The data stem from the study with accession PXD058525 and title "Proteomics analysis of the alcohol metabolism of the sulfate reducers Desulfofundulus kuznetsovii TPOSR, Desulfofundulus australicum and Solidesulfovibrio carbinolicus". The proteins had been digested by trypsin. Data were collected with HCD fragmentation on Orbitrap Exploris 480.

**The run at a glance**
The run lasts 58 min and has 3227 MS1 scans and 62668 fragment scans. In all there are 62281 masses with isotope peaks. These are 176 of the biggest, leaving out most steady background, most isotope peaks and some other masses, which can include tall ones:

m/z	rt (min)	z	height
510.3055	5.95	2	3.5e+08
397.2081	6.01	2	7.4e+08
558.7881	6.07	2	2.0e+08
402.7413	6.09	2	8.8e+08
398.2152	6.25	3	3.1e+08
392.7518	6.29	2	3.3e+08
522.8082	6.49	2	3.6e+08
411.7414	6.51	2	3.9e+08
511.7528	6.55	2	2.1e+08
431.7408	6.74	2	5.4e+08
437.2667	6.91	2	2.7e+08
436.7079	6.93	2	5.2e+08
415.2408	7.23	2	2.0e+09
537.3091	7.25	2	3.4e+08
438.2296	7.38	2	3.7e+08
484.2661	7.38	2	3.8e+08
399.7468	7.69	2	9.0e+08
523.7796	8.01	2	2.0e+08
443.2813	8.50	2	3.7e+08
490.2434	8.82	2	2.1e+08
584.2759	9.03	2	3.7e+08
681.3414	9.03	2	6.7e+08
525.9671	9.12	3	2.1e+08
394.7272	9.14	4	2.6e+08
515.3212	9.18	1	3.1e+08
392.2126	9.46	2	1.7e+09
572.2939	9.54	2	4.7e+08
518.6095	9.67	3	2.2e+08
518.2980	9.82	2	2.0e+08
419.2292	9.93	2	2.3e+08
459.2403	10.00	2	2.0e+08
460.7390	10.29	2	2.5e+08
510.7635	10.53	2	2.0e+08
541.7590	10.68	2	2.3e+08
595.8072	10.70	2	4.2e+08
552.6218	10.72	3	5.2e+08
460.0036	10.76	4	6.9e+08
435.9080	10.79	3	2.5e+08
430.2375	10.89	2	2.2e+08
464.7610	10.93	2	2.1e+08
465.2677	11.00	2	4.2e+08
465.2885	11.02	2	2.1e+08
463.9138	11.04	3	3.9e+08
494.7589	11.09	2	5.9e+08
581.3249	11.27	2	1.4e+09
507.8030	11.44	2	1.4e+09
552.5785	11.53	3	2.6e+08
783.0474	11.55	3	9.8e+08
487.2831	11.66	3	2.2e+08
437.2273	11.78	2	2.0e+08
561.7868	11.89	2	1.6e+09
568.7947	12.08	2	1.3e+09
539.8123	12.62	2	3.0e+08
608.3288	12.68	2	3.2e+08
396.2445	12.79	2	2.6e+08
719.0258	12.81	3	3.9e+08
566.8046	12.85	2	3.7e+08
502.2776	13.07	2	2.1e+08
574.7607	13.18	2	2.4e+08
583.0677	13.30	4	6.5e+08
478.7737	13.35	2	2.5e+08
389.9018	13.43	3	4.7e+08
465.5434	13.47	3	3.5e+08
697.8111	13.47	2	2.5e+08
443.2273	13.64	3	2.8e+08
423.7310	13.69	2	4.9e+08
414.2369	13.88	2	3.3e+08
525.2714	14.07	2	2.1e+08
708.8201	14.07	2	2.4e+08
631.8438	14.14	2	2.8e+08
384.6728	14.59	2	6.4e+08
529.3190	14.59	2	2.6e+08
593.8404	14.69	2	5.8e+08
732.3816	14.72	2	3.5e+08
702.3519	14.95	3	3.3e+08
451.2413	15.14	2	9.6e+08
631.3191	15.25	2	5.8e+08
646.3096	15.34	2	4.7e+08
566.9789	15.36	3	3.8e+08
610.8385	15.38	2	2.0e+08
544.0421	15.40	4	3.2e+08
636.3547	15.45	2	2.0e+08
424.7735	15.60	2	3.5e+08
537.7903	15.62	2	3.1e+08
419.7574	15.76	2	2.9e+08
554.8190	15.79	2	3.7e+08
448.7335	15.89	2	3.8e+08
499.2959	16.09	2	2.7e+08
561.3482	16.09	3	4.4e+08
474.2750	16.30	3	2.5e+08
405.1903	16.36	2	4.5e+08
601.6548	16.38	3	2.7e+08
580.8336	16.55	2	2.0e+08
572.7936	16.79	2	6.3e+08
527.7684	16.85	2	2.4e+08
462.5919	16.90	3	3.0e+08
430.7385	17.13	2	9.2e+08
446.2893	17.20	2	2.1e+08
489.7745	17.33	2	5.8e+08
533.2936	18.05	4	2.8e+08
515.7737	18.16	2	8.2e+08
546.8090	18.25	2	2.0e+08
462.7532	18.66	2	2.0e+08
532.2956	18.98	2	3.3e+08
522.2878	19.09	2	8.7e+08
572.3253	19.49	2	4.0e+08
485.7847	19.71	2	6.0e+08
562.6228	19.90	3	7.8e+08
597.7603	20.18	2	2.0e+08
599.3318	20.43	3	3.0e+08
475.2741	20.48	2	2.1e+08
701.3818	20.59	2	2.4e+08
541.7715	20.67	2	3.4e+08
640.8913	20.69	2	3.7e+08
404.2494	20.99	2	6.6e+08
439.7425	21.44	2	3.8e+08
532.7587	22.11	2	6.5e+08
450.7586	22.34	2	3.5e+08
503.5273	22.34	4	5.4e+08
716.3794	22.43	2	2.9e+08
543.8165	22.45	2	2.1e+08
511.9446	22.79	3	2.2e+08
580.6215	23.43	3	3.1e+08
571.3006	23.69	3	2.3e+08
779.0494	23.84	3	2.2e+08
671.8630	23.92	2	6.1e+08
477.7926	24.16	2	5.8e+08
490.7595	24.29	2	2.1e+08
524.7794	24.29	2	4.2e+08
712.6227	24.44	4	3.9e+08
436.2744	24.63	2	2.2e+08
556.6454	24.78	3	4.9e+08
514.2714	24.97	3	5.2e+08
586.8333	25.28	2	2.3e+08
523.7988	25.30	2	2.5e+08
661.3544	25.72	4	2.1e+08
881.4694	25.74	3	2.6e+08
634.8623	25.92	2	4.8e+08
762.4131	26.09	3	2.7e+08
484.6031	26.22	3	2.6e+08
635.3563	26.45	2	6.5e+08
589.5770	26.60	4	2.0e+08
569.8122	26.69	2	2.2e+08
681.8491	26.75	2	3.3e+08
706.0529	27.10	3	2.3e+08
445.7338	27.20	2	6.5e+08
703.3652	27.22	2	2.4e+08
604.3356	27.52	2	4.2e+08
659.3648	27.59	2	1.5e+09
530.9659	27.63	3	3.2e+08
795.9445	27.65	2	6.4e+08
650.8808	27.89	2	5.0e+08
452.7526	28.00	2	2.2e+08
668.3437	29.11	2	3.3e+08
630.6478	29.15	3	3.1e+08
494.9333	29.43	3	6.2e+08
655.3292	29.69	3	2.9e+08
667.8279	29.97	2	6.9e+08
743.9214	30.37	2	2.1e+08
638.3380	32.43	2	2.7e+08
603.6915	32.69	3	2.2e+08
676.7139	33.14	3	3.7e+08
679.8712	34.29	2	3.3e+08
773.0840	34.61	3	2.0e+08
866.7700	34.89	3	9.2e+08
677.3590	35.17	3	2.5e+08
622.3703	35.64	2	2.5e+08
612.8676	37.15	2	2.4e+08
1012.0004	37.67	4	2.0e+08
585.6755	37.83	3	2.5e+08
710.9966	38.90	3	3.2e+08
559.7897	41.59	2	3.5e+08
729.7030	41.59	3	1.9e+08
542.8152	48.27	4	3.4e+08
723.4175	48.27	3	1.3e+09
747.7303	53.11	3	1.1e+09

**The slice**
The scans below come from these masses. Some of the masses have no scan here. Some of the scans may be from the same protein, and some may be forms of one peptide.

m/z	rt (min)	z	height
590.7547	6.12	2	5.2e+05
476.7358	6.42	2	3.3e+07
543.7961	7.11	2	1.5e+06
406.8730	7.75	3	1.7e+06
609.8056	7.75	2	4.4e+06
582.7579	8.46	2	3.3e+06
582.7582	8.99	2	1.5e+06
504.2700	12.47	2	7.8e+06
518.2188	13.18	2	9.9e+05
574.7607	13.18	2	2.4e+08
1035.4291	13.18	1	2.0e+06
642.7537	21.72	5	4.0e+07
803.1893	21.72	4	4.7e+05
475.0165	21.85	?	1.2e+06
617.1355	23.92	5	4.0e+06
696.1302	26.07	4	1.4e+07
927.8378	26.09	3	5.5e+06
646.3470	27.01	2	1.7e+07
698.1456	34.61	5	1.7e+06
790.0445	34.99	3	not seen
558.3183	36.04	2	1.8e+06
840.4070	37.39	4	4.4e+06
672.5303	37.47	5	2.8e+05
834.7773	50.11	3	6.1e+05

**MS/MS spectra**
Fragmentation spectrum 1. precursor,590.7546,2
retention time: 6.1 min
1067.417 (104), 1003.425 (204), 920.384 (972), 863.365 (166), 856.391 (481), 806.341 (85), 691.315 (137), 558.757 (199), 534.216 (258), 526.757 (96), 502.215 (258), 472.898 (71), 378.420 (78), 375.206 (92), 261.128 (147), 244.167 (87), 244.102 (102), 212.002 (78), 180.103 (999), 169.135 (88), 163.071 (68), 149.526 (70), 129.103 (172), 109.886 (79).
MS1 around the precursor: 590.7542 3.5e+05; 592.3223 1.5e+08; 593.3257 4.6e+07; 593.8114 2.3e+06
Peaks accounted for: 920.384 -> y9+, 856.391 -> y9-CH4SO+, 534.216 -> y10++, 502.215 -> y10-CH4SO++, 1003.425 -> y10-CH4SO+, 558.757 -> precursor-CH4SO++, 129.103 -> y1-H2O+, 863.365 -> y8+, 261.128 -> b2+, 691.315 -> y6+, 1067.417 -> y10+, 244.167 -> y2+, 806.341 -> y7+
Peptide: IM[+15.9949]GGDAM[+15.9949]DNPK
Confidence: 0.99
Runners-up: none found
Protein: Branched-chain amino acid ABC transporter substrate-binding protein (C3Y92_17500, A0A4P6HNV8, Solidesulfovibrio carbinolicus)

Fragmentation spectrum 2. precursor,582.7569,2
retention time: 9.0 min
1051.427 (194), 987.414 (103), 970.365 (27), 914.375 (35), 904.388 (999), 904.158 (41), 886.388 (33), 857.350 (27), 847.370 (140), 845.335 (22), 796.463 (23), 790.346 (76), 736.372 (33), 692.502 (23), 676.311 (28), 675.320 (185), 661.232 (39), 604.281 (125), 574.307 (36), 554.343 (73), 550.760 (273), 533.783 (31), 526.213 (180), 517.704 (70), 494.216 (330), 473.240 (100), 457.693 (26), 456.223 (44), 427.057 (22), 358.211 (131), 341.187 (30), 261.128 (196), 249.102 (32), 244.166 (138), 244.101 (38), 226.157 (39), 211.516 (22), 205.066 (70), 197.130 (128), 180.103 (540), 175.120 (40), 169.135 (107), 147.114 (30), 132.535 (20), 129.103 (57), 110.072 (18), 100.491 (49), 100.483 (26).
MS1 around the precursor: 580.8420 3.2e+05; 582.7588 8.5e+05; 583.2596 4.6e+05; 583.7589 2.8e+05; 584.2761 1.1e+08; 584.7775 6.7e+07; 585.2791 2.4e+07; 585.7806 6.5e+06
Relative to scan 1, the neutral mass is about 16.00 Da lighter. Recurring here: that scan's b2+ and y2+. Moved by the same mass: scan 1's y6+ to 675.320, y7+ to 790.346, y8+ to 847.370, y9+ to 904.388, y10+ to 1051.427.
Peaks accounted for: 904.388 -> y9+, 494.216 -> y10-CH4SO++, 550.760 -> precursor-CH4SO++, 261.128 -> b2+, 1051.427 -> y10+, 675.320 -> y6+, 526.213 -> y10++, 847.370 -> y8+, 244.166 -> y2+, 358.211 -> y3+, 197.130 -> b2-CH4SO+, 604.281 -> y5+, 473.240 -> y4+, 790.346 -> y7+, 517.704 -> y10-NH3++, 205.066 -> internal-M[+15.9949]G, 129.103 -> y1-H2O+, 226.157 -> y2-H2O+, 886.388 -> y9-H2O+, 341.187 -> y3-NH3+, 147.114 -> y1+, 857.350 -> b9-CH4SO+
Peptide: IM[+15.9949]GGDAMDNPK
Confidence: 0.99
Runners-up: none found
Protein: Branched-chain amino acid ABC transporter substrate-binding protein (C3Y92_17500, A0A4P6HNV8, Solidesulfovibrio carbinolicus)

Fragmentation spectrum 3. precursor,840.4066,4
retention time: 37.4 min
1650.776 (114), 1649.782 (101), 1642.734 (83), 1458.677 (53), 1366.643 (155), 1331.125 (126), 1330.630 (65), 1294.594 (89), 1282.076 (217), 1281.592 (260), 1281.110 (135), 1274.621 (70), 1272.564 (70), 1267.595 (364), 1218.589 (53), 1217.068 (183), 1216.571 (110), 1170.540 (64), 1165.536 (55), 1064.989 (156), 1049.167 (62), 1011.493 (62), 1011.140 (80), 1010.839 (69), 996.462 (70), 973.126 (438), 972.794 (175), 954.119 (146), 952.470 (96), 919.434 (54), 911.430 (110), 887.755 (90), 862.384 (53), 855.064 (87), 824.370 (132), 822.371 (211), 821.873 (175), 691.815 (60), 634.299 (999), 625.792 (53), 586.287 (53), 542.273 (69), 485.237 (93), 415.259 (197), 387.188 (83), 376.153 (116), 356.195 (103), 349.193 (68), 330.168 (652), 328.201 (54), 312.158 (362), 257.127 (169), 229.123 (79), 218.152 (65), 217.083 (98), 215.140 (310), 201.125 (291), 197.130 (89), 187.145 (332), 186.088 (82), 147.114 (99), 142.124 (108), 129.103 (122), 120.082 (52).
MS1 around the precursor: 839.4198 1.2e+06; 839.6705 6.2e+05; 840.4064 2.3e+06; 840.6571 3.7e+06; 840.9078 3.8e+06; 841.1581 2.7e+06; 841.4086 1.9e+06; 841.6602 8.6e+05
Peaks accounted for: 634.299 -> y11++, 330.168 -> b3+, 973.126 -> y27+++ isotope, 1267.595 -> y11+, 312.158 -> b3-H2O+, 187.145 -> a2+, 215.140 -> b2+, 201.125 -> y2-NH3+, 822.371 -> y14++ isotope, 1217.068 -> y21++ isotope, 821.873 -> y14++, 972.794 -> y27+++, 257.127 -> internal-GGAA, 1064.989 -> y18++, 824.370 -> y7+, 1331.125 -> y23++ isotope, 129.103 -> y1-H2O+, 376.153 -> internal-PYD, 1216.571 -> y21++, 147.114 -> y1+, 217.083 -> internal-TD, 952.470 -> y8+, 197.130 -> b2-H2O+, 387.188 -> internal-TDIG, 1642.734 -> y14+, 186.088 -> internal-GGA, 1272.564 -> y22-NH3++, 996.462 -> y17++, 349.193 -> y3+, 1330.630 -> y23++, 218.152 -> y2+, 1170.540 -> y10+, 691.815 -> y12++, 625.792 -> y11-NH3++, 1458.677 -> y27++, 120.082 -> imm F
Peptide: ITDIGGAAVEGFVHTTFPYDPSMKNMTEMAK
Confidence: 0.99
Runners-up: none found
Protein: Branched-chain amino acid ABC transporter substrate-binding protein (C3Y92_17500, A0A4P6HNV8, Solidesulfovibrio carbinolicus)

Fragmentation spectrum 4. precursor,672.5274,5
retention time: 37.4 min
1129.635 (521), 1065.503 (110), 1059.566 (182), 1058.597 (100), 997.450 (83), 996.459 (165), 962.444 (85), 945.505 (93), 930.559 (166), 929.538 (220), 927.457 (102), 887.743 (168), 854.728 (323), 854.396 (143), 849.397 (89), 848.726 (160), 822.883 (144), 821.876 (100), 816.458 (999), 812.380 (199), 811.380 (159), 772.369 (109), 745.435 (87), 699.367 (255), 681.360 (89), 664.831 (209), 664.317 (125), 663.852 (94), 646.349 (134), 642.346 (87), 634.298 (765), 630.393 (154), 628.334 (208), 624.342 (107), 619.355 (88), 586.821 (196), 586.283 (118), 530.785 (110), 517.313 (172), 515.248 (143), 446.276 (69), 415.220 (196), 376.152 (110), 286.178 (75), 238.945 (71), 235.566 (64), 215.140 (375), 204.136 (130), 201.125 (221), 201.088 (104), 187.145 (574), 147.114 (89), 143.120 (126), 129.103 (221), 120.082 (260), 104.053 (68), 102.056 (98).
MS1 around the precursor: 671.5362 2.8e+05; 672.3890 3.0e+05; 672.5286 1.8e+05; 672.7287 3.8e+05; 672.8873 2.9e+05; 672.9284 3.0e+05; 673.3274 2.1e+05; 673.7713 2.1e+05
The same neutral mass as scan 3, in a different charge state and at about the same time. Shared peaks include that scan's b2+, y1+, y11++, y14++ and y17++.
Peaks accounted for: 634.298 -> y11++, 187.145 -> a2+, 215.140 -> b2+, 854.728 -> y22+++ isotope, 120.082 -> imm F, 699.367 -> b8+, 129.103 -> y1-H2O+, 201.125 -> y2-NH3+, 628.334 -> b7+, 996.459 -> y17++, 811.380 -> y21+++, 854.396 -> y22+++, 1065.503 -> y9-H2O+, 376.152 -> internal-PYD, 927.457 -> b26+++, 821.876 -> y14++, 102.056 -> imm E, 147.114 -> y1+, 681.360 -> b8-H2O+, 104.053 -> imm M
Peptide: ITDIGGAAVEGFVHTTFPYDPSMKNMTEMAK
Confidence: 0.90
Runners-up: none found
Protein: Branched-chain amino acid ABC transporter substrate-binding protein (C3Y92_17500, A0A4P6HNV8, Solidesulfovibrio carbinolicus)
Probable co-eluting peptide: TIAELGEIAASLR (2+), giving 286.178 -> b3+, 415.220 -> b4+, 446.276 -> y4+, 517.313 -> y5+, 816.458 -> y8+, 1058.597 -> y10+, 1129.635 -> y11+

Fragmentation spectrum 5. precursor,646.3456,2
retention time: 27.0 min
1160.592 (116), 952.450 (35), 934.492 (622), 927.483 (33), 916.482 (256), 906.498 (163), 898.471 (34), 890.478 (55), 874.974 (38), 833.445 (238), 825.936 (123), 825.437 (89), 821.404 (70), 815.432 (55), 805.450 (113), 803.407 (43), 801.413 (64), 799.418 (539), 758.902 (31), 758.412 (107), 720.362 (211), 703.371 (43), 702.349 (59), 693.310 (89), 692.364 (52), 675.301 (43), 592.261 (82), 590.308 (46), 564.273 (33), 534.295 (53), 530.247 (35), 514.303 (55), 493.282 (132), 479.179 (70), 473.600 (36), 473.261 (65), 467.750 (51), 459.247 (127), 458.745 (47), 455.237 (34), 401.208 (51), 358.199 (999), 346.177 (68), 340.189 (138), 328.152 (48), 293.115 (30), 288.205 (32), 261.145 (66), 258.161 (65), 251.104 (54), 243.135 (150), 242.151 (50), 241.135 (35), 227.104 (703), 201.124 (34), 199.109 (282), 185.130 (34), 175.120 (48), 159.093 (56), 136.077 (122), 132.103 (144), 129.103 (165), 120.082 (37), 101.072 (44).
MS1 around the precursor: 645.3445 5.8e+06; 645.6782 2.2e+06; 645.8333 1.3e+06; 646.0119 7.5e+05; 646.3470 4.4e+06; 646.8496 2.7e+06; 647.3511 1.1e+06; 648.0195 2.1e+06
Peaks accounted for: 358.199 -> y3+, 227.104 -> internal-PE, 934.492 -> b8+, 199.109 -> internal-TP, 916.482 -> b8-H2O+, 833.445 -> b7+, 720.362 -> b6+, 906.498 -> a8+, 243.135 -> y2-H2O+, 132.103 -> y1+, 340.189 -> y3-H2O+, 459.247 -> y4+, 136.077 -> imm Y, 1160.592 -> b10+, 805.450 -> a7+, 479.179 -> internal-YEGE, 261.145 -> y2+, 702.349 -> b6-H2O+, 815.432 -> b7-H2O+, 534.295 -> b4+, 692.364 -> a6+, 401.208 -> internal-GEIT, 467.750 -> b8++, 328.152 -> internal-TPE, 458.745 -> b8-H2O++, 293.115 -> internal-YE
Peptide: KIYEGEITPEL
Confidence: 0.99
Runners-up: none found
Protein: Branched-chain amino acid ABC transporter substrate-binding protein (C3Y92_17500, A0A4P6HNV8, Solidesulfovibrio carbinolicus)

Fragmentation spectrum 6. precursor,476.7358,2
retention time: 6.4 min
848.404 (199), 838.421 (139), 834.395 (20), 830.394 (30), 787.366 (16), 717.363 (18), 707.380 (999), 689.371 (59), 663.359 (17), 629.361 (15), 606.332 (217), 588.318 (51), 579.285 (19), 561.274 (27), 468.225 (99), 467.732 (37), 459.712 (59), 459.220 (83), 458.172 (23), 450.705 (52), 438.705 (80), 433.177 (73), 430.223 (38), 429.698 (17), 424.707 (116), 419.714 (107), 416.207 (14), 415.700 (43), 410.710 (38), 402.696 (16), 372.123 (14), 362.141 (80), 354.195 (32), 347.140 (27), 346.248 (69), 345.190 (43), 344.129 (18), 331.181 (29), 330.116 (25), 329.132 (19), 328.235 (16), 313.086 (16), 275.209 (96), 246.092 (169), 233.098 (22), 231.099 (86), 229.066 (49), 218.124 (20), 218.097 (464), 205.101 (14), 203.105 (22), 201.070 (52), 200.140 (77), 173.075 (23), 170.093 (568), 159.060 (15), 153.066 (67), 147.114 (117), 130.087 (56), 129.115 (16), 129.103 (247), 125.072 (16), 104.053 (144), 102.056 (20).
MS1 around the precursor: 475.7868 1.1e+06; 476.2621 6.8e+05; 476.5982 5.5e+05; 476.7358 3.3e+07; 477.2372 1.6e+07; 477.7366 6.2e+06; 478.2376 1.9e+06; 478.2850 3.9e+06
Peaks accounted for: 707.380 -> y6+, 218.097 -> a2+, 129.103 -> y1-H2O+, 606.332 -> y5+, 246.092 -> b2+, 104.053 -> imm M, 838.421 -> y7+, 147.114 -> y1+, 419.714 -> y7++, 468.225 -> precursor-NH3++, 275.209 -> y2+, 231.099 -> internal-TE, 362.141 -> internal-MTE, 200.140 -> internal-AK, 433.177 -> internal-TEMA, 346.248 -> y3+, 689.371 -> y6-H2O+, 130.087 -> y1-NH3+, 588.318 -> y5-H2O+, 229.066 -> b2-NH3+, 345.190 -> y6-H2O++, 410.710 -> y7-H2O++, 467.732 -> precursor-H2O++, 354.195 -> y6++, 331.181 -> internal-MAK, 347.140 -> b3+, 330.116 -> b3-NH3+, 458.172 -> b4-H2O+, 203.105 -> internal-TE-CO, 233.098 -> internal-MT, 102.056 -> imm E, 329.132 -> b3-H2O+, 344.129 -> internal-MTE-H2O, 328.235 -> y3-H2O+, 205.101 -> internal-MT-CO
Peptide: NMTEMAKK
Confidence: 0.99
Runners-up: none found
Protein: Branched-chain amino acid ABC transporter substrate-binding protein (C3Y92_17500, A0A4P6HNV8, Solidesulfovibrio carbinolicus)

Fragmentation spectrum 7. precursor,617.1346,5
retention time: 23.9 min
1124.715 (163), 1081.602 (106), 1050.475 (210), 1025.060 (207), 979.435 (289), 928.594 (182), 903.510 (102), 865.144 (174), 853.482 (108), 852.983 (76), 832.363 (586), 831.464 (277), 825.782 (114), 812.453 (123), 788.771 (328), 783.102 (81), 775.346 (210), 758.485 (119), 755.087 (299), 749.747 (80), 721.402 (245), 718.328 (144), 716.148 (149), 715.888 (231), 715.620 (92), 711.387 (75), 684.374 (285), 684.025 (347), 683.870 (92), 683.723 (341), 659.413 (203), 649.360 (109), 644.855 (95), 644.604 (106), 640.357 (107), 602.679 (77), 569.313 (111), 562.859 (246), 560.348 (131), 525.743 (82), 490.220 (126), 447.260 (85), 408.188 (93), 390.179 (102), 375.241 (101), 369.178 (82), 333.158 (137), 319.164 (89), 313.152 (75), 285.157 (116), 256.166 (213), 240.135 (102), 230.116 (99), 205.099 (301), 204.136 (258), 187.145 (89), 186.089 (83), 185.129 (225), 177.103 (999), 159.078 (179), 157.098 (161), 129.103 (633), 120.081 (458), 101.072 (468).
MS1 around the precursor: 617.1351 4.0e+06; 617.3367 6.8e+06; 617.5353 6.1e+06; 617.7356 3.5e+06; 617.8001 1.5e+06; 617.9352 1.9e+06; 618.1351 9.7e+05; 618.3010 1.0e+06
Peaks accounted for: 177.103 -> a2+, 129.103 -> y1-H2O+, 101.072 -> imm Q, 120.081 -> imm F, 788.771 -> y22+++, 205.099 -> b2+, 755.087 -> y21+++, 831.464 -> y24+++, 204.136 -> y2+, 562.859 -> y11++, 721.402 -> y20+++, 1025.060 -> y19++, 659.413 -> y6+, 928.594 -> y9+, 159.078 -> internal-TG, 865.144 -> y25+++, 1124.715 -> y11+, 157.098 -> internal-GV, 333.158 -> b3+, 560.348 -> y5+, 812.453 -> y23+++, 758.485 -> y7+, 285.157 -> internal-QGV, 853.482 -> y16++ isotope, 1081.602 -> y20++, 390.179 -> b4+, 903.510 -> y17++, 230.116 -> internal-TGA, 319.164 -> y3+, 447.260 -> y4+, 186.089 -> internal-QG, 602.679 -> y17+++, 852.983 -> y16++
Peptide: GFQGVTGATTINETHDAEKPVGLVVIKDGK
Confidence: 0.99
Runners-up: none found
Protein: Branched-chain amino acid ABC transporter substrate-binding protein (C3Y92_17500, A0A4P6HNV8, Solidesulfovibrio carbinolicus)

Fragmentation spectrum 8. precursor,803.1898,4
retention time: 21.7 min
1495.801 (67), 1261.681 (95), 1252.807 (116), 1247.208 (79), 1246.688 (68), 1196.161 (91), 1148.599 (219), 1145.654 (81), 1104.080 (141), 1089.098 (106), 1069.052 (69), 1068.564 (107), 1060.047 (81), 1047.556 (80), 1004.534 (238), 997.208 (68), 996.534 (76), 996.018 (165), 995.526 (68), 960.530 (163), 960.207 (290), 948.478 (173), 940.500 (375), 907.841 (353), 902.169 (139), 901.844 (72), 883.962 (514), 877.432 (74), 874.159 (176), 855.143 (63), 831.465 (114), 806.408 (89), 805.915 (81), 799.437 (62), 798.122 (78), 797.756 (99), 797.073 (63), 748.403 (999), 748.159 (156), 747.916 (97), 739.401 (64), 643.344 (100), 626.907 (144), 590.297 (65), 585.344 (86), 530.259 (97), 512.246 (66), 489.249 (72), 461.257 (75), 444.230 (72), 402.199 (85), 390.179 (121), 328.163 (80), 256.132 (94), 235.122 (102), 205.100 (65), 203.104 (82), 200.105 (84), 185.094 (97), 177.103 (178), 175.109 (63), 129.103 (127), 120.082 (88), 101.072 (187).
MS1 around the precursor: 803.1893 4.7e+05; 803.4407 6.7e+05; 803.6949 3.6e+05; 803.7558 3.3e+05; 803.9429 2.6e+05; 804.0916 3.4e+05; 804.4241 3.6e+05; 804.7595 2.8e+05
Relative to scan 7, the neutral mass is about 128.09 Da heavier. Recurring here: scan 7's b2+ and b4+. Shifted by that mass, divided by the ion's charge: that scan's y11+ to 1252.807 (y12+ here), y11++ to 626.907 (y12++ here), y19++ to 1089.098 (y20++ here), y20++ to 1145.654 (y21++ here), y22+++ to 831.465 (y23+++ here).
Peaks accounted for: 907.841 -> y26+++, 101.072 -> imm Q, 177.103 -> a2+, 874.159 -> y25+++, 626.907 -> y12++, 129.103 -> y1-H2O+, 390.179 -> b4+, 1252.807 -> y12+, 831.465 -> y23+++, 1089.098 -> y20++, 1261.681 -> b25++, 1196.161 -> y22++, 120.082 -> imm F, 1145.654 -> y21++, 461.257 -> a5+, 489.249 -> b5+, 1246.688 -> y23++, 205.100 -> b2+, 590.297 -> b6+, 855.143 -> y24+++
Peptide: GFQGVTGATTINETHDAEKPVGLVVIKDGKK
Confidence: 0.90
Runners-up: none found
Protein: Branched-chain amino acid ABC transporter substrate-binding protein (C3Y92_17500, A0A4P6HNV8, Solidesulfovibrio carbinolicus)

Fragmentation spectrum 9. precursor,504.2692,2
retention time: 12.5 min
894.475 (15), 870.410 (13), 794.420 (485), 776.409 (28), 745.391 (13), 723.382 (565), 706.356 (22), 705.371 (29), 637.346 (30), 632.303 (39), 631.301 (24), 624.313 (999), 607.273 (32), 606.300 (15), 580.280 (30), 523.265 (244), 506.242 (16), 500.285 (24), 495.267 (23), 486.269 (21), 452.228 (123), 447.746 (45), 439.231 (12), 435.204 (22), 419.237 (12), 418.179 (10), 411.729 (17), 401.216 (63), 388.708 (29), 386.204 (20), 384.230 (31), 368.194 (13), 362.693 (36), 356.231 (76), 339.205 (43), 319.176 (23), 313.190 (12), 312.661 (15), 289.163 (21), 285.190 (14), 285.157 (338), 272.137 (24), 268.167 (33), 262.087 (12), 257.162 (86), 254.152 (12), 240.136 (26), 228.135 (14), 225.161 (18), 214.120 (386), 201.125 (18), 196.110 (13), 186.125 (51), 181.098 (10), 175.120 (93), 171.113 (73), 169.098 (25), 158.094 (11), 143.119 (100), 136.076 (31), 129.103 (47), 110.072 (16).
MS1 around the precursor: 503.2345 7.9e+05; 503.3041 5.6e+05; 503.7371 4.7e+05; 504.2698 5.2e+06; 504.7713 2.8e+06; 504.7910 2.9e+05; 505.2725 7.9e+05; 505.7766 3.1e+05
Peaks accounted for: 624.313 -> y5+, 723.382 -> y6+, 794.420 -> y7+, 214.120 -> b3+, 285.157 -> b4+, 523.265 -> y4+, 452.228 -> y3+, 143.119 -> internal-VA-CO, 175.120 -> y1+, 257.162 -> a4+, 356.231 -> a5+, 171.113 -> internal-VA, 186.125 -> a3+, 136.076 -> imm Y, 384.230 -> b5+, 388.708 -> y7-H2O++, 705.371 -> y6-H2O+, 776.409 -> y7-H2O+, 272.137 -> y2-NH3+, 495.267 -> precursor-H2O++, 435.204 -> y3-NH3+, 706.356 -> y6-NH3+, 289.163 -> y2+, 201.125 -> internal-VT, 506.242 -> y4-NH3+, 312.661 -> y5++, 606.300 -> y5-H2O+, 228.135 -> internal-GVA, 196.110 -> b3-H2O+, 158.094 -> y1-NH3+
Peptide: GGVAVTAYNR
Confidence: 0.99
Runners-up: none found
Protein: 6-phosphogluconate dehydrogenase (Decarboxylating) (gnd, A0A4P6HNX9, Solidesulfovibrio carbinolicus)

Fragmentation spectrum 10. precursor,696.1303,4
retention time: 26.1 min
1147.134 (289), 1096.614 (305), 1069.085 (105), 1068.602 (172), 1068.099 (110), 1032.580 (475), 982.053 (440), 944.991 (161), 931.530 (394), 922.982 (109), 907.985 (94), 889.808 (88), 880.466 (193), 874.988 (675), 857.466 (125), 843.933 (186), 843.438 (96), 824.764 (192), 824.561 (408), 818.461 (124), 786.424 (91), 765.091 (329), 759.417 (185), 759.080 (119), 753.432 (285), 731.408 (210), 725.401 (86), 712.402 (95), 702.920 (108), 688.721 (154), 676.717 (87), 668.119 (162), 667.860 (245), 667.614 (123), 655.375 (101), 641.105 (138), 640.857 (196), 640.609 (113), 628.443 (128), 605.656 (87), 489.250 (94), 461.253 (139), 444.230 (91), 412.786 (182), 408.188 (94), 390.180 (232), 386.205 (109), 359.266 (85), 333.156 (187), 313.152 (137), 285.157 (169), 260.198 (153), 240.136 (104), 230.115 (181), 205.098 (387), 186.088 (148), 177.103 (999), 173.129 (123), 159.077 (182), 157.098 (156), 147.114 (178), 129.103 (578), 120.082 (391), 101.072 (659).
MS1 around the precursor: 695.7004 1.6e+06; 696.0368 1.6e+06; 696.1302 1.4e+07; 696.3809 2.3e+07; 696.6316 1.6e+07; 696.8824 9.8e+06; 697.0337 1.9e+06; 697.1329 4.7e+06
Against scan 7, this peptide measures about 300.14 Da lighter. Shared peaks include scan 7's b2+, b3+ and b4+. Shifted by that mass: that scan's y4+ to 147.114 (y1+ here), y5+ to 260.198 (y2+ here), y6+ to 359.266 (y3+ here), y9+ to 628.443 (y6+ here), y11+ to 824.561 (y8+ here).
Peaks accounted for: 177.103 -> a2+, 874.988 -> y16++, 101.072 -> imm Q, 129.103 -> y1-H2O+, 1032.580 -> y19++, 982.053 -> y18++, 824.561 -> y8+, 931.530 -> y17++, 120.082 -> imm F, 205.098 -> b2+, 765.091 -> y22+++, 1096.614 -> y21++, 1147.134 -> y22++, 390.180 -> b4+, 731.408 -> y21+++, 333.156 -> b3+, 159.077 -> internal-TG, 412.786 -> y8++, 230.115 -> internal-TGA, 147.114 -> y1+, 1068.602 -> y20++ isotope, 285.157 -> internal-QGV, 157.098 -> internal-GV, 688.721 -> y19+++, 260.198 -> y2+, 186.088 -> internal-QG, 461.253 -> a5+, 628.443 -> y6+, 1068.099 -> y20++, 386.205 -> internal-QGVT, 702.920 -> y13++, 712.402 -> y20+++, 489.250 -> b5+, 359.266 -> y3+
Peptide: GFQGVTGATTINETHDAEKPVGLVVIK
Confidence: 0.99
Runners-up: none found
Protein: Branched-chain amino acid ABC transporter substrate-binding protein (C3Y92_17500, A0A4P6HNV8, Solidesulfovibrio carbinolicus)

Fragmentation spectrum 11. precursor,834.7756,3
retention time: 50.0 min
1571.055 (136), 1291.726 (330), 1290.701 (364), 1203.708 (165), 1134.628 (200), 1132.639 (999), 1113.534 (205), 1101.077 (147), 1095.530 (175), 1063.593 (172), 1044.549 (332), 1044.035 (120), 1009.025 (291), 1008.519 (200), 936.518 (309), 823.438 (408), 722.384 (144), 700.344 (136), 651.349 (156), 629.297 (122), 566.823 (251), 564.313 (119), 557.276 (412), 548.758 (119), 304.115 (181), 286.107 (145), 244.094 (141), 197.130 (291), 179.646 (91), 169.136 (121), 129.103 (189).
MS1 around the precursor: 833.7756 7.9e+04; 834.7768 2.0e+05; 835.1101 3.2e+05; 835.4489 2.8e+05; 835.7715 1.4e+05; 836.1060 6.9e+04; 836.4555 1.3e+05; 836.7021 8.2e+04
Peaks accounted for: 1132.639 -> y10+, 823.438 -> y7+, 1290.701 -> y12+, 936.518 -> y8+, 197.130 -> internal-PV, 566.823 -> y10++, 1113.534 -> b10+, 1095.530 -> b10-H2O+, 651.349 -> y5+, 722.384 -> y6+, 244.094 -> internal-EN, 700.344 -> b6+, 169.136 -> internal-PV-CO, 564.313 -> y4+
Peptide: WTVNQAVENAVSAPVITASLFER
Confidence: 0.90
Runners-up: none found
Protein: 6-phosphogluconate dehydrogenase (Decarboxylating) (gnd, A0A4P6HNX9, Solidesulfovibrio carbinolicus)

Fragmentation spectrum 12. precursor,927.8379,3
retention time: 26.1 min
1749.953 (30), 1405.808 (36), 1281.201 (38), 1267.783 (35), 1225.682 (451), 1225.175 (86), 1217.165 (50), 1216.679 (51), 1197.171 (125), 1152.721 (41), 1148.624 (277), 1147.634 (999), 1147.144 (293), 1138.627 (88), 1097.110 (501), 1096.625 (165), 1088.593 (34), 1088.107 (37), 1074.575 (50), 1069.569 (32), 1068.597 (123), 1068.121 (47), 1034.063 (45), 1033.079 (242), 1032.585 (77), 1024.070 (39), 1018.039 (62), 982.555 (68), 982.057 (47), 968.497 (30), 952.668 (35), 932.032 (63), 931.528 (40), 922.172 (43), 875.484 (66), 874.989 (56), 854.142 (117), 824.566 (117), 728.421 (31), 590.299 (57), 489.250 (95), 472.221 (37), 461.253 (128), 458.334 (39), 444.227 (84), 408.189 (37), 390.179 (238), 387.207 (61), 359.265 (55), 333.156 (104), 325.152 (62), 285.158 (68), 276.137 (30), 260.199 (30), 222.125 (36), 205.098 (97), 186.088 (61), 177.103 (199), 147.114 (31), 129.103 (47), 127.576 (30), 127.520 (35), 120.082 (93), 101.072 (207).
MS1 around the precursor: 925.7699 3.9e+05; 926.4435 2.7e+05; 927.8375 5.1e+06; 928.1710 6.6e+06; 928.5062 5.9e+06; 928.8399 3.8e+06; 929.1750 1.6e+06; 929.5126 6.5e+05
The same neutral mass as scan 10, in a different charge state and at about the same time. The peaks in common include scan 10's y3+, y8+, y16++, y17++, y18++, y19++, y21++ and y22++.
Peaks accounted for: 1147.144 -> y22++, 390.179 -> b4+, 101.072 -> imm Q, 177.103 -> a2+, 1096.625 -> y21++, 461.253 -> a5+, 824.566 -> y8+, 333.156 -> b3+, 205.098 -> b2+, 489.250 -> b5+, 120.082 -> imm F, 1138.627 -> y22-NH3++, 1225.175 -> y24++, 1032.585 -> y19++, 285.158 -> internal-QGV, 982.555 -> y18++ isotope, 875.484 -> y16++ isotope, 932.032 -> y17++ isotope, 590.299 -> b6+, 874.989 -> y16++, 359.265 -> y3+, 1216.679 -> y24-NH3++, 129.103 -> y1-H2O+, 982.057 -> y18++, 922.172 -> precursor-NH3+++, 931.528 -> y17++, 1024.070 -> y19-NH3++, 458.334 -> y4+, 1088.107 -> y21-NH3++, 472.221 -> b5-NH3+, 952.668 -> y9+, 1267.783 -> y12+, 147.114 -> y1+, 260.199 -> y2+
Peptide: GFQGVTGATTINETHDAEKPVGLVVIK
Confidence: 0.99
Runners-up: none found
Protein: Branched-chain amino acid ABC transporter substrate-binding protein (C3Y92_17500, A0A4P6HNV8, Solidesulfovibrio carbinolicus)

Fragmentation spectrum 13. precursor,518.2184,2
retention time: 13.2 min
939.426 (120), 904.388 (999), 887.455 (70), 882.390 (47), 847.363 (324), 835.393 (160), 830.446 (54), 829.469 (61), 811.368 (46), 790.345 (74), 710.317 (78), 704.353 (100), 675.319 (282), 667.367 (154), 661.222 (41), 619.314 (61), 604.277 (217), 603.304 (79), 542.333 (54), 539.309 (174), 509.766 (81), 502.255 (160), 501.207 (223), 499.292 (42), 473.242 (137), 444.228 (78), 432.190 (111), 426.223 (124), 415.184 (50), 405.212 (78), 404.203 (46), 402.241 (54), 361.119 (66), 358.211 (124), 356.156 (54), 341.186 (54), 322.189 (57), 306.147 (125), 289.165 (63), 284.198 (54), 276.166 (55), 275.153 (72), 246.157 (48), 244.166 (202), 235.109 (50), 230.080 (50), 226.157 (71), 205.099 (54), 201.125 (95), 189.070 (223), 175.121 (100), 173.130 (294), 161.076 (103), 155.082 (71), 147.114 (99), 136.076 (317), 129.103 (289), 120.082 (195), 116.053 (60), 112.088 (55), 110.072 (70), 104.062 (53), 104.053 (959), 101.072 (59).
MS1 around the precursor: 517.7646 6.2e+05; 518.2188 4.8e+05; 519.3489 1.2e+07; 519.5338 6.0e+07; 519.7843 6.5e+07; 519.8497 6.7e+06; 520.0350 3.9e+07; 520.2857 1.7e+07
Compared with scan 2, this peptide measures about 129.08 Da lighter. The peaks in common include that scan's y2+, y3+, y4+, y5+, y6+, y7+, y8+ and y9+.
Peaks accounted for: 904.388 -> y9+, 104.053 -> imm M, 847.363 -> y8+, 129.103 -> y1-H2O+, 675.319 -> y6+, 189.070 -> b2+, 604.277 -> y5+, 244.166 -> y2+, 473.242 -> y4+, 358.211 -> y3+, 161.076 -> a2+, 147.114 -> y1+, 790.345 -> y7+, 226.157 -> y2-H2O+, 361.119 -> b4+, 341.186 -> y3-NH3+, 230.080 -> internal-DN, 415.184 -> y8-H2O++
Peptide: MGGDAMDNPK
Confidence: 0.99
Runners-up: none found
Protein: Branched-chain amino acid ABC transporter substrate-binding protein (C3Y92_17500, A0A4P6HNV8, Solidesulfovibrio carbinolicus)

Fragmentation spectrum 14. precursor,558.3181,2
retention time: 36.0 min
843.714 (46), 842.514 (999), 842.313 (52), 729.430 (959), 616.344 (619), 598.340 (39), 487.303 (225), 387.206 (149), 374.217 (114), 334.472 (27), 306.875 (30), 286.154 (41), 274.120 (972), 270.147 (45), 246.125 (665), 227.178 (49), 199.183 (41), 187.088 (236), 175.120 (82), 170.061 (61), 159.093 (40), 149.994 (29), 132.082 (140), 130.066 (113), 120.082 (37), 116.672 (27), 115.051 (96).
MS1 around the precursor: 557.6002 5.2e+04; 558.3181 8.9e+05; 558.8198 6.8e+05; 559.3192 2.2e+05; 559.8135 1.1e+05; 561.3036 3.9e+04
Peaks accounted for: 842.514 -> y7+, 274.120 -> b2+, 729.430 -> y6+, 246.125 -> a2+, 616.344 -> y5+, 487.303 -> y4+, 387.206 -> b3+, 374.217 -> y3+, 175.120 -> y1+, 227.178 -> internal-LL, 199.183 -> internal-LL-CO, 286.154 -> y2-NH3+, 159.093 -> imm W, 598.340 -> y5-H2O+
Peptide: SWLLELAQR
Confidence: 0.99
Runners-up: none found
Protein: 6-phosphogluconate dehydrogenase (Decarboxylating) (gnd, A0A4P6HNX9, Solidesulfovibrio carbinolicus)

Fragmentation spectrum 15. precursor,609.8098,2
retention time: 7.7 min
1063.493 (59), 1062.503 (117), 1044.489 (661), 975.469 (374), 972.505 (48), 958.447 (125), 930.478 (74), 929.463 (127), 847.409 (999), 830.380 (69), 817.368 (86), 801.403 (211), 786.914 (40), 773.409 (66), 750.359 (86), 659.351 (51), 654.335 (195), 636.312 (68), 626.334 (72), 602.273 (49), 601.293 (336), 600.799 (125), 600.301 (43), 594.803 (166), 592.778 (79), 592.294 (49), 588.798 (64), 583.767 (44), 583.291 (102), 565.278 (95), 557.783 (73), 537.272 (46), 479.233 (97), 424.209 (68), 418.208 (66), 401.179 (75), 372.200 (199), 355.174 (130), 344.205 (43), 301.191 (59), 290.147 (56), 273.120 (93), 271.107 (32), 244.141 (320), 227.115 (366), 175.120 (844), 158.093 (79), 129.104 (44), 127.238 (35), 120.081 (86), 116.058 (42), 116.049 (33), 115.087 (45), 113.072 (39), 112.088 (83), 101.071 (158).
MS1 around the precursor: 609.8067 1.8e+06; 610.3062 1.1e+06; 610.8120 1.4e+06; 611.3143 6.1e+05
Peaks accounted for: 847.409 -> y7+, 175.120 -> y1+, 1044.489 -> b9+, 975.469 -> y8+, 227.115 -> b2-NH3+, 601.293 -> precursor-NH3++, 244.141 -> b2+, 801.403 -> b7+, 372.200 -> b3+, 654.335 -> b6+, 101.071 -> imm Q, 355.174 -> b3-NH3+, 929.463 -> b8+, 958.447 -> y8-NH3+, 600.799 -> precursor-H2O++, 479.233 -> y8-H2O++, 565.278 -> y4+, 273.120 -> y2-NH3+, 750.359 -> y6+, 120.081 -> imm F, 112.088 -> imm R-NH3, 158.093 -> y1-NH3+, 401.179 -> y3-NH3+, 830.380 -> y7-NH3+, 424.209 -> y7++, 636.312 -> y5+, 773.409 -> a7+, 418.208 -> y3+, 290.147 -> y2+, 344.205 -> a3+
Peptide: SRQPNAFQDR
Confidence: 0.90
Runners-up: none found
Protein: 6-phosphogluconate dehydrogenase (Decarboxylating) (gnd, A0A4P6HNX9, Solidesulfovibrio carbinolicus)

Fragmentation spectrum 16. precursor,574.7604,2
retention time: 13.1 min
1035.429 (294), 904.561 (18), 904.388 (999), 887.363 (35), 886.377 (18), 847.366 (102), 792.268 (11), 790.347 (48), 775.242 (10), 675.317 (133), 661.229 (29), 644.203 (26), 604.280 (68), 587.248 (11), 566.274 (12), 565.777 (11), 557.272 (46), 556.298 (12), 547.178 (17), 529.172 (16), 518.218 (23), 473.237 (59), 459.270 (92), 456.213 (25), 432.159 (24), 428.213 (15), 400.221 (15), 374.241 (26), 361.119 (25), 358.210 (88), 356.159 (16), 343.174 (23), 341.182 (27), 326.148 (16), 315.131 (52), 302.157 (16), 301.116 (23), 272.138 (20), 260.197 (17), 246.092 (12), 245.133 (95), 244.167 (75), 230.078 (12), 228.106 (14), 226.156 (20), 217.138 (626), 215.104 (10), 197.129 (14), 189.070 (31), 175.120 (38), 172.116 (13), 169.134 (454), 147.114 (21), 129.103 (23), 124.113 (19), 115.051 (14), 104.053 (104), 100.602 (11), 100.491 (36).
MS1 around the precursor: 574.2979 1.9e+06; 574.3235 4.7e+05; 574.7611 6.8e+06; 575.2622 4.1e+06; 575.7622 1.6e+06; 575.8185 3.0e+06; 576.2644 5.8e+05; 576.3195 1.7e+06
Against scan 2, the neutral mass is about 15.99 Da lighter. The peaks in common include that scan's y2+, y3+, y4+, y5+, y6+, y7+, y8+ and y9+. Shifted by that mass, divided by the ion's charge: scan 2's b2+ to 245.133, y10+ to 1035.429, y10++ to 518.218.
Peaks accounted for: 904.388 -> y9+, 217.138 -> a2+, 1035.429 -> y10+, 675.317 -> y6+, 104.053 -> imm M, 847.366 -> y8+, 245.133 -> b2+, 358.210 -> y3+, 244.167 -> y2+, 604.280 -> y5+, 473.237 -> y4+, 790.347 -> y7+, 887.363 -> y9-NH3+, 189.070 -> internal-MG, 341.182 -> y3-NH3+, 456.213 -> y4-NH3+, 361.119 -> internal-MDN, 432.159 -> internal-AMDN, 129.103 -> y1-H2O+, 518.218 -> y10++, 301.116 -> internal-GGDA, 147.114 -> y1+, 226.156 -> y2-H2O+, 886.377 -> y9-H2O+, 302.157 -> b3+, 115.051 -> internal-GG, 230.078 -> internal-DN, 246.092 -> internal-MGG, 587.248 -> y5-NH3+
Peptide: IMGGDAMDNPK
Confidence: 0.99
Runners-up: none found
Protein: Branched-chain amino acid ABC transporter substrate-binding protein (C3Y92_17500, A0A4P6HNV8, Solidesulfovibrio carbinolicus)

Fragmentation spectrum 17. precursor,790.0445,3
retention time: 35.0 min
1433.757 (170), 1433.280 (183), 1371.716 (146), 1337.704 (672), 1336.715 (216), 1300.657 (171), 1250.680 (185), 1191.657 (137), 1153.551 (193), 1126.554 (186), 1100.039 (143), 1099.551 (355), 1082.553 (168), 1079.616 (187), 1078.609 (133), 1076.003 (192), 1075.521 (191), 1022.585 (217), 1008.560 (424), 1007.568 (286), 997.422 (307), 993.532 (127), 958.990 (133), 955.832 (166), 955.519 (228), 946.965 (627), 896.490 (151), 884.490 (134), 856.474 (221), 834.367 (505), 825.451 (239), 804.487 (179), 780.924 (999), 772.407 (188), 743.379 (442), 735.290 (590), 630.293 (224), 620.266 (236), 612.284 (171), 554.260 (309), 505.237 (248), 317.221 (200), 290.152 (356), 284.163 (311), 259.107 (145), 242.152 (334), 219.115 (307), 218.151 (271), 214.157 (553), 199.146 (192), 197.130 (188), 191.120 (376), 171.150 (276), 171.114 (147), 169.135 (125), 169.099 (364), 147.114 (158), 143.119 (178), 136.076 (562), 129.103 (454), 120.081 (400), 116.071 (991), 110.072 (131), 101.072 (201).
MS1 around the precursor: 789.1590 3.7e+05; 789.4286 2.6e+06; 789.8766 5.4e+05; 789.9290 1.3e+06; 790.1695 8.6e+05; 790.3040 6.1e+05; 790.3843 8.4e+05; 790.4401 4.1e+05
Peaks accounted for: 946.965 -> y17++, 735.290 -> y7+, 136.076 -> imm Y, 834.367 -> y8+, 120.081 -> imm F, 191.120 -> a2+, 290.152 -> b3+, 997.422 -> y9+, 219.115 -> b2+, 505.237 -> y5+, 620.266 -> y6+, 1075.521 -> y20++, 1300.657 -> b12+, 1371.716 -> b13+
Peptide: AFAADPRLESLEAYVDDSGEGR
Confidence: 0.90
Runners-up: none found
Protein: 6-phosphogluconate dehydrogenase (Decarboxylating) (gnd, A0A4P6HNX9, Solidesulfovibrio carbinolicus)

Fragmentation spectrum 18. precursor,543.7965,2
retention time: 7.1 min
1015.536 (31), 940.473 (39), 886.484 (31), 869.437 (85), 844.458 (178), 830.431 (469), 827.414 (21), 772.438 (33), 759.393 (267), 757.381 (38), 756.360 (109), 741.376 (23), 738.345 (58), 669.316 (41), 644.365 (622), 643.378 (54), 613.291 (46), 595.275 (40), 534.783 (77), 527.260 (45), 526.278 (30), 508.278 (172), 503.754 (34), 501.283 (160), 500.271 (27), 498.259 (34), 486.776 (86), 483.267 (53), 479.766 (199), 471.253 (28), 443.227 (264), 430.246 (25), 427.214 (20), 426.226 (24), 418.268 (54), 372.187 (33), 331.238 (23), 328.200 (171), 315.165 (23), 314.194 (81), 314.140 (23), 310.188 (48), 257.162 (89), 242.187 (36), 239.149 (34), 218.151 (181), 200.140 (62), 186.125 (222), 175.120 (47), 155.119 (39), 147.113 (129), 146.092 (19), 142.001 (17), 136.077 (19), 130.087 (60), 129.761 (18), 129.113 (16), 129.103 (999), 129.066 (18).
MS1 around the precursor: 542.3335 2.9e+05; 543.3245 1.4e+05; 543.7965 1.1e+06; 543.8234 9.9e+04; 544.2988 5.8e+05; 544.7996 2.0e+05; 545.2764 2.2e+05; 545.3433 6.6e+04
Peaks accounted for: 129.103 -> y1-H2O+, 644.365 -> y6+, 830.431 -> y8+, 759.393 -> y7+, 443.227 -> b5+, 186.125 -> internal-GK, 479.766 -> y9++, 218.151 -> y2+, 508.278 -> y10++, 328.200 -> b4+, 147.113 -> y1+, 756.360 -> b8+, 257.162 -> b3+, 869.437 -> b9+, 200.140 -> y2-H2O+, 130.087 -> y1-NH3+, 738.345 -> b8-H2O+, 418.268 -> y4+, 310.188 -> b4-H2O+, 940.473 -> b10+, 239.149 -> b3-H2O+, 498.259 -> internal-PESIA, 372.187 -> internal-GKAD, 1015.536 -> y10+, 471.253 -> y9-NH3++, 741.376 -> y7-H2O+, 315.165 -> internal-KAD, 331.238 -> y3+, 129.066 -> b2+
Peptide: AGKADPESIAK
Confidence: 0.99
Runners-up: none found
Protein: Branched-chain amino acid ABC transporter substrate-binding protein (C3Y92_17500, A0A4P6HNV8, Solidesulfovibrio carbinolicus)

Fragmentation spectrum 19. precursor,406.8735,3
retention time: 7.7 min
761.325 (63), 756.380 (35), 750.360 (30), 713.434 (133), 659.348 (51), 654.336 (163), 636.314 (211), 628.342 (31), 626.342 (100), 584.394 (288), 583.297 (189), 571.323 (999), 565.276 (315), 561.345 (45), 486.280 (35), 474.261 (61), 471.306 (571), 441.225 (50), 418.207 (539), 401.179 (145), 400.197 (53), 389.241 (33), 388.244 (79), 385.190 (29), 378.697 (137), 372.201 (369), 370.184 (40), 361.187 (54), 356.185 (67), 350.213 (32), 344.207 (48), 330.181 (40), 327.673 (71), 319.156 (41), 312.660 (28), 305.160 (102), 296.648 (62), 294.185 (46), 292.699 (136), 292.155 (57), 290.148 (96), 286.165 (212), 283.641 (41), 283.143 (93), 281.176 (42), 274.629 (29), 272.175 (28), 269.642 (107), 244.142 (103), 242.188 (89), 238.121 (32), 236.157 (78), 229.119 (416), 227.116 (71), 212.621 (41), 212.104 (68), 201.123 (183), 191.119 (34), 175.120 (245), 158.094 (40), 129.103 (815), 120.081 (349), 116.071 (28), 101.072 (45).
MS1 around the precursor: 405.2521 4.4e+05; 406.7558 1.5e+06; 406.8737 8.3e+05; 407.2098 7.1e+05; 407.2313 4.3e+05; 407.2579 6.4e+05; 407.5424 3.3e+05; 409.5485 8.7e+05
Same neutral mass as scan 15, in a different charge state and at about the same time. Shared peaks include that scan's b3+, b6+, y1+, y2+, y3+, y4+, y5+ and y6+.
Peaks accounted for: 418.207 -> y3+, 372.201 -> b3+, 120.081 -> imm F, 565.276 -> y4+, 175.120 -> y1+, 636.314 -> y5+, 583.297 -> b5+, 654.336 -> b6+, 401.179 -> y3-NH3+, 244.142 -> b2+, 626.342 -> a6+, 290.148 -> y2+, 283.143 -> y4++, 327.673 -> b6++, 227.116 -> b2-NH3+, 292.155 -> b5++, 400.197 -> y3-H2O+, 344.207 -> a3+, 101.072 -> imm Q, 283.641 -> b5-NH3++, 319.156 -> b6-NH3++, 158.094 -> y1-NH3+, 750.360 -> y6+, 274.629 -> y4-NH3++
Peptide: SRQPNAFQDR
Confidence: 0.99
Runners-up: none found
Protein: 6-phosphogluconate dehydrogenase (Decarboxylating) (gnd, A0A4P6HNX9, Solidesulfovibrio carbinolicus)

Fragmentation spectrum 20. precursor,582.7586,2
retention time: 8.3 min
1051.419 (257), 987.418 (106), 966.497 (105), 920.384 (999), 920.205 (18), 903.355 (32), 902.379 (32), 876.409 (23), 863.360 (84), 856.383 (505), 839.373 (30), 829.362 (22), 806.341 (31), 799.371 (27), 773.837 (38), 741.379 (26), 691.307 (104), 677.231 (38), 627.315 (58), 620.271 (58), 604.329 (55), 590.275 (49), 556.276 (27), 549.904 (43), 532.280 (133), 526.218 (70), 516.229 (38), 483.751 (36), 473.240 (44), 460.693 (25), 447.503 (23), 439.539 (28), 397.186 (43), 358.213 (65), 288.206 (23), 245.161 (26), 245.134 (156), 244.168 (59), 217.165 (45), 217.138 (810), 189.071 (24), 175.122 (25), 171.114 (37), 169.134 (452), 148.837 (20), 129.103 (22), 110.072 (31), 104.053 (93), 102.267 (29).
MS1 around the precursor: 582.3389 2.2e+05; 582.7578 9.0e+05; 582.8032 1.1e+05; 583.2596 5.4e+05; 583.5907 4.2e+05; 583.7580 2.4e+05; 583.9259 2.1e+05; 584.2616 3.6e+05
The same precursor as scan 2. A modification may sit on another residue here, which would move the fragments between the two sites. The peaks in common include that scan's y2+, y3+, y4+, y10+ and y10++.
Peaks accounted for: 920.384 -> y9+, 217.138 -> a2+, 856.383 -> y9-CH4SO+, 1051.419 -> y10+, 245.134 -> b2+, 691.307 -> y6+, 104.053 -> imm M, 863.360 -> y8+, 526.218 -> y10++, 358.213 -> y3+, 244.168 -> y2+, 627.315 -> y6-CH4SO+, 620.271 -> y5+, 473.240 -> y4+, 902.379 -> y9-H2O+, 903.355 -> y9-NH3+, 806.341 -> y7+, 556.276 -> y5-CH4SO+, 460.693 -> y9++, 189.071 -> internal-MG, 129.103 -> y1-H2O+
Peptide: IMGGDAM[+15.9949]DNPK
Confidence: 0.99
Runners-up: none found
Protein: Branched-chain amino acid ABC transporter substrate-binding protein (C3Y92_17500, A0A4P6HNV8, Solidesulfovibrio carbinolicus)

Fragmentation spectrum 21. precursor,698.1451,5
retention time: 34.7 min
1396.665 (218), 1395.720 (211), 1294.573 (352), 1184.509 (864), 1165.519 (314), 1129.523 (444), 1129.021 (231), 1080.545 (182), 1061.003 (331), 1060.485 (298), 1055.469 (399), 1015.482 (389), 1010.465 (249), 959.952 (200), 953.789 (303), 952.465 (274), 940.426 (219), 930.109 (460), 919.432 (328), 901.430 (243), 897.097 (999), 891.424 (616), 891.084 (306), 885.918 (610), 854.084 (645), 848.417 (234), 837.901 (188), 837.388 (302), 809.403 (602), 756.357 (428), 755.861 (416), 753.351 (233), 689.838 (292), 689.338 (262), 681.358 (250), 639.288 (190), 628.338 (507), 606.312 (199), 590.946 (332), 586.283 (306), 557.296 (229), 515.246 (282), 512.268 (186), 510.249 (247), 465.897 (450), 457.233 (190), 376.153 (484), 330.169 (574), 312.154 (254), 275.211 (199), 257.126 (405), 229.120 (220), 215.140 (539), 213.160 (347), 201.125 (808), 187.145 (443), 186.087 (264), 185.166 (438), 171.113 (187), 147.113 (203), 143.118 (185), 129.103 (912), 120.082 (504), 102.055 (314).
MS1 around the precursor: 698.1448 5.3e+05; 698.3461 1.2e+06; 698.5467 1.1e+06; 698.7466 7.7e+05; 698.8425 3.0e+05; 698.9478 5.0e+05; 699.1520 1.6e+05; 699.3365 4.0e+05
Against scan 4, the neutral mass is about 128.09 Da heavier. Shared peaks include that scan's b2+, b7+ and y1+. Moved by the same mass, divided by the ion's charge: that scan's y14++ to 885.918 (y15++ here), y17++ to 1060.485 (y18++ here), y21+++ to 854.084 (y22+++ here), y22+++ to 897.097 (y23+++ here).
Peaks accounted for: 897.097 -> y23+++, 129.103 -> y1-H2O+, 201.125 -> internal-DI-CO, 854.084 -> y22+++, 885.918 -> y15++, 330.169 -> b3+, 215.140 -> b2+, 628.338 -> b7+, 120.082 -> imm F, 376.153 -> internal-PYD, 930.109 -> y24+++, 465.897 -> y12+++, 1129.523 -> b22-H2O++, 187.145 -> a2+, 756.357 -> y13++ isotope, 755.861 -> y13++, 257.126 -> internal-GGAA, 1015.482 -> y28+++, 590.946 -> y15+++, 102.055 -> imm E, 953.789 -> y25+++, 837.388 -> y14++, 1060.485 -> y18++, 689.838 -> y12-NH3++, 952.465 -> y8+, 186.087 -> internal-GGA, 689.338 -> y12-H2O++, 312.154 -> b3-H2O+, 681.358 -> b8-H2O+, 1129.021 -> y19++, 557.296 -> b6+, 229.120 -> internal-DI, 147.113 -> y1+, 606.312 -> y10++, 275.211 -> y2+, 171.113 -> internal-IG, 143.118 -> internal-IG-CO, 1080.545 -> y9+
Peptide: ITDIGGAAVEGFVHTTFPYDPSMKNMTEMAKK
Confidence: 0.99
Runners-up: none found
Protein: Branched-chain amino acid ABC transporter substrate-binding protein (C3Y92_17500, A0A4P6HNV8, Solidesulfovibrio carbinolicus)
Probable co-eluting peptide: VLEDMGLEFGMR (2+), giving 213.160 -> b2+, 457.233 -> b4+, 510.249 -> y4+, 809.403 -> y7+, 1055.469 -> y9+, 1184.509 -> y10+

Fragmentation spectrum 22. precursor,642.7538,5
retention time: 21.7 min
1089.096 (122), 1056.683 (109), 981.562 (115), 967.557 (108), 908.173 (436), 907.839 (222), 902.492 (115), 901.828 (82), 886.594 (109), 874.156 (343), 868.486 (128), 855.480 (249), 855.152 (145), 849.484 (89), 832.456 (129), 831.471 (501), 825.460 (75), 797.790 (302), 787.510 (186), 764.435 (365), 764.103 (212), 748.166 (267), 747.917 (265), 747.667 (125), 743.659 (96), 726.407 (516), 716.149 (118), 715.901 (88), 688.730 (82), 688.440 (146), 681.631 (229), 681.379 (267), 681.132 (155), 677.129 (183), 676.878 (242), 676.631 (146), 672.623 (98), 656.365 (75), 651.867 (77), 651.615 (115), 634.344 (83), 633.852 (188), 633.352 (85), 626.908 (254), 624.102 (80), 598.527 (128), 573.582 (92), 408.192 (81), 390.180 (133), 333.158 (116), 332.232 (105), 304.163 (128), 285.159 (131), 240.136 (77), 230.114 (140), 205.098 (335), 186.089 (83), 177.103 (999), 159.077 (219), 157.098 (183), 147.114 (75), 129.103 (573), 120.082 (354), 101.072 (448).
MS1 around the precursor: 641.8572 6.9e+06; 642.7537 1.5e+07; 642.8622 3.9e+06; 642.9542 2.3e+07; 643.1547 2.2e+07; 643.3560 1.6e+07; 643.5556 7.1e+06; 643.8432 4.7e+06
The same neutral mass as scan 8, in a different charge state and at about the same time. Shared peaks include scan 8's b2+, b4+, y12++, y20++, y23+++, y24+++, y25+++ and y26+++.
Peaks accounted for: 177.103 -> a2+, 129.103 -> y1-H2O+, 726.407 -> y20+++, 831.471 -> y23+++, 101.072 -> imm Q, 908.173 -> y26+++ isotope, 764.435 -> y21+++ isotope, 120.082 -> imm F, 874.156 -> y25+++, 205.098 -> b2+, 797.790 -> y22+++, 626.908 -> y12++, 855.480 -> y24+++ isotope, 907.839 -> y26+++, 159.077 -> internal-TG, 764.103 -> y21+++, 787.510 -> y7+, 157.098 -> internal-GV, 688.440 -> y6+, 855.152 -> y24+++, 230.114 -> internal-TGA, 390.180 -> b4+, 285.159 -> internal-QGV, 1089.096 -> y20++, 333.158 -> b3+, 1056.683 -> y10+, 967.557 -> y18++, 332.232 -> y3+, 186.089 -> internal-QG, 147.114 -> y1+
Peptide: GFQGVTGATTINETHDAEKPVGLVVIKDGKK
Confidence: 0.99
Runners-up: none found
Protein: Branched-chain amino acid ABC transporter substrate-binding protein (C3Y92_17500, A0A4P6HNV8, Solidesulfovibrio carbinolicus)

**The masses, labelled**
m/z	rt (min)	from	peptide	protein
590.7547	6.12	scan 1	IM[+15.9949]GGDAM[+15.9949]DNPK	Branched-chain amino acid ABC transporter substrate-binding protein (A0A4P6HNV8)
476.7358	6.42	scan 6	NMTEMAKK	Branched-chain amino acid ABC transporter substrate-binding protein (A0A4P6HNV8)
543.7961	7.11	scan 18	AGKADPESIAK	Branched-chain amino acid ABC transporter substrate-binding protein (A0A4P6HNV8)
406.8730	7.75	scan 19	SRQPNAFQDR	gnd
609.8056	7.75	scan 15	SRQPNAFQDR	gnd
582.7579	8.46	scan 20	IMGGDAM[+15.9949]DNPK	Branched-chain amino acid ABC transporter substrate-binding protein (A0A4P6HNV8)
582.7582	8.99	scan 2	IM[+15.9949]GGDAMDNPK	Branched-chain amino acid ABC transporter substrate-binding protein (A0A4P6HNV8)
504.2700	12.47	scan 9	GGVAVTAYNR	gnd
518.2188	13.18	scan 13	MGGDAMDNPK	Branched-chain amino acid ABC transporter substrate-binding protein (A0A4P6HNV8)
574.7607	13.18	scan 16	IMGGDAMDNPK	Branched-chain amino acid ABC transporter substrate-binding protein (A0A4P6HNV8)
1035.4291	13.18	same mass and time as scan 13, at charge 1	MGGDAMDNPK	Branched-chain amino acid ABC transporter substrate-binding protein (A0A4P6HNV8)
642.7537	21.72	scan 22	GFQGVTGATTINETHDAEKPVGLVVIKDGKK	Branched-chain amino acid ABC transporter substrate-binding protein (A0A4P6HNV8)
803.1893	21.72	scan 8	GFQGVTGATTINETHDAEKPVGLVVIKDGKK	Branched-chain amino acid ABC transporter substrate-binding protein (A0A4P6HNV8)
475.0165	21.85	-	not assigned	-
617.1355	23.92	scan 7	GFQGVTGATTINETHDAEKPVGLVVIKDGK	Branched-chain amino acid ABC transporter substrate-binding protein (A0A4P6HNV8)
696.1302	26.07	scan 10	GFQGVTGATTINETHDAEKPVGLVVIK	Branched-chain amino acid ABC transporter substrate-binding protein (A0A4P6HNV8)
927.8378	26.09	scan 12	GFQGVTGATTINETHDAEKPVGLVVIK	Branched-chain amino acid ABC transporter substrate-binding protein (A0A4P6HNV8)
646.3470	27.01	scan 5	KIYEGEITPEL	Branched-chain amino acid ABC transporter substrate-binding protein (A0A4P6HNV8)
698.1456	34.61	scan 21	ITDIGGAAVEGFVHTTFPYDPSMKNMTEMAKK	Branched-chain amino acid ABC transporter substrate-binding protein (A0A4P6HNV8)
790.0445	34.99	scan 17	AFAADPRLESLEAYVDDSGEGR	gnd
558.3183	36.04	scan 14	SWLLELAQR	gnd
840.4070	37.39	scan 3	ITDIGGAAVEGFVHTTFPYDPSMKNMTEMAK	Branched-chain amino acid ABC transporter substrate-binding protein (A0A4P6HNV8)
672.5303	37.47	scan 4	ITDIGGAAVEGFVHTTFPYDPSMKNMTEMAK	Branched-chain amino acid ABC transporter substrate-binding protein (A0A4P6HNV8)
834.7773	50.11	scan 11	WTVNQAVENAVSAPVITASLFER	gnd

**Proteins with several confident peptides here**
- Scans 1, 2, 3, 4, 5, 6, 7, 8, 10, 12, 13, 16, 18, 20, 21 and 22: 10 peptides of Branched-chain amino acid ABC transporter substrate-binding protein (C3Y92_17500, A0A4P6HNV8, Solidesulfovibrio carbinolicus). These scans cover residues 243-285, 320-330 and 337-377 of its 377 residues.
- Scans 9, 11, 14, 15, 17 and 19: 5 peptides of 6-phosphogluconate dehydrogenase (Decarboxylating) (gnd, A0A4P6HNX9, Solidesulfovibrio carbinolicus). These scans cover residues 22-31, 221-274 and 277-286 of its 307 residues.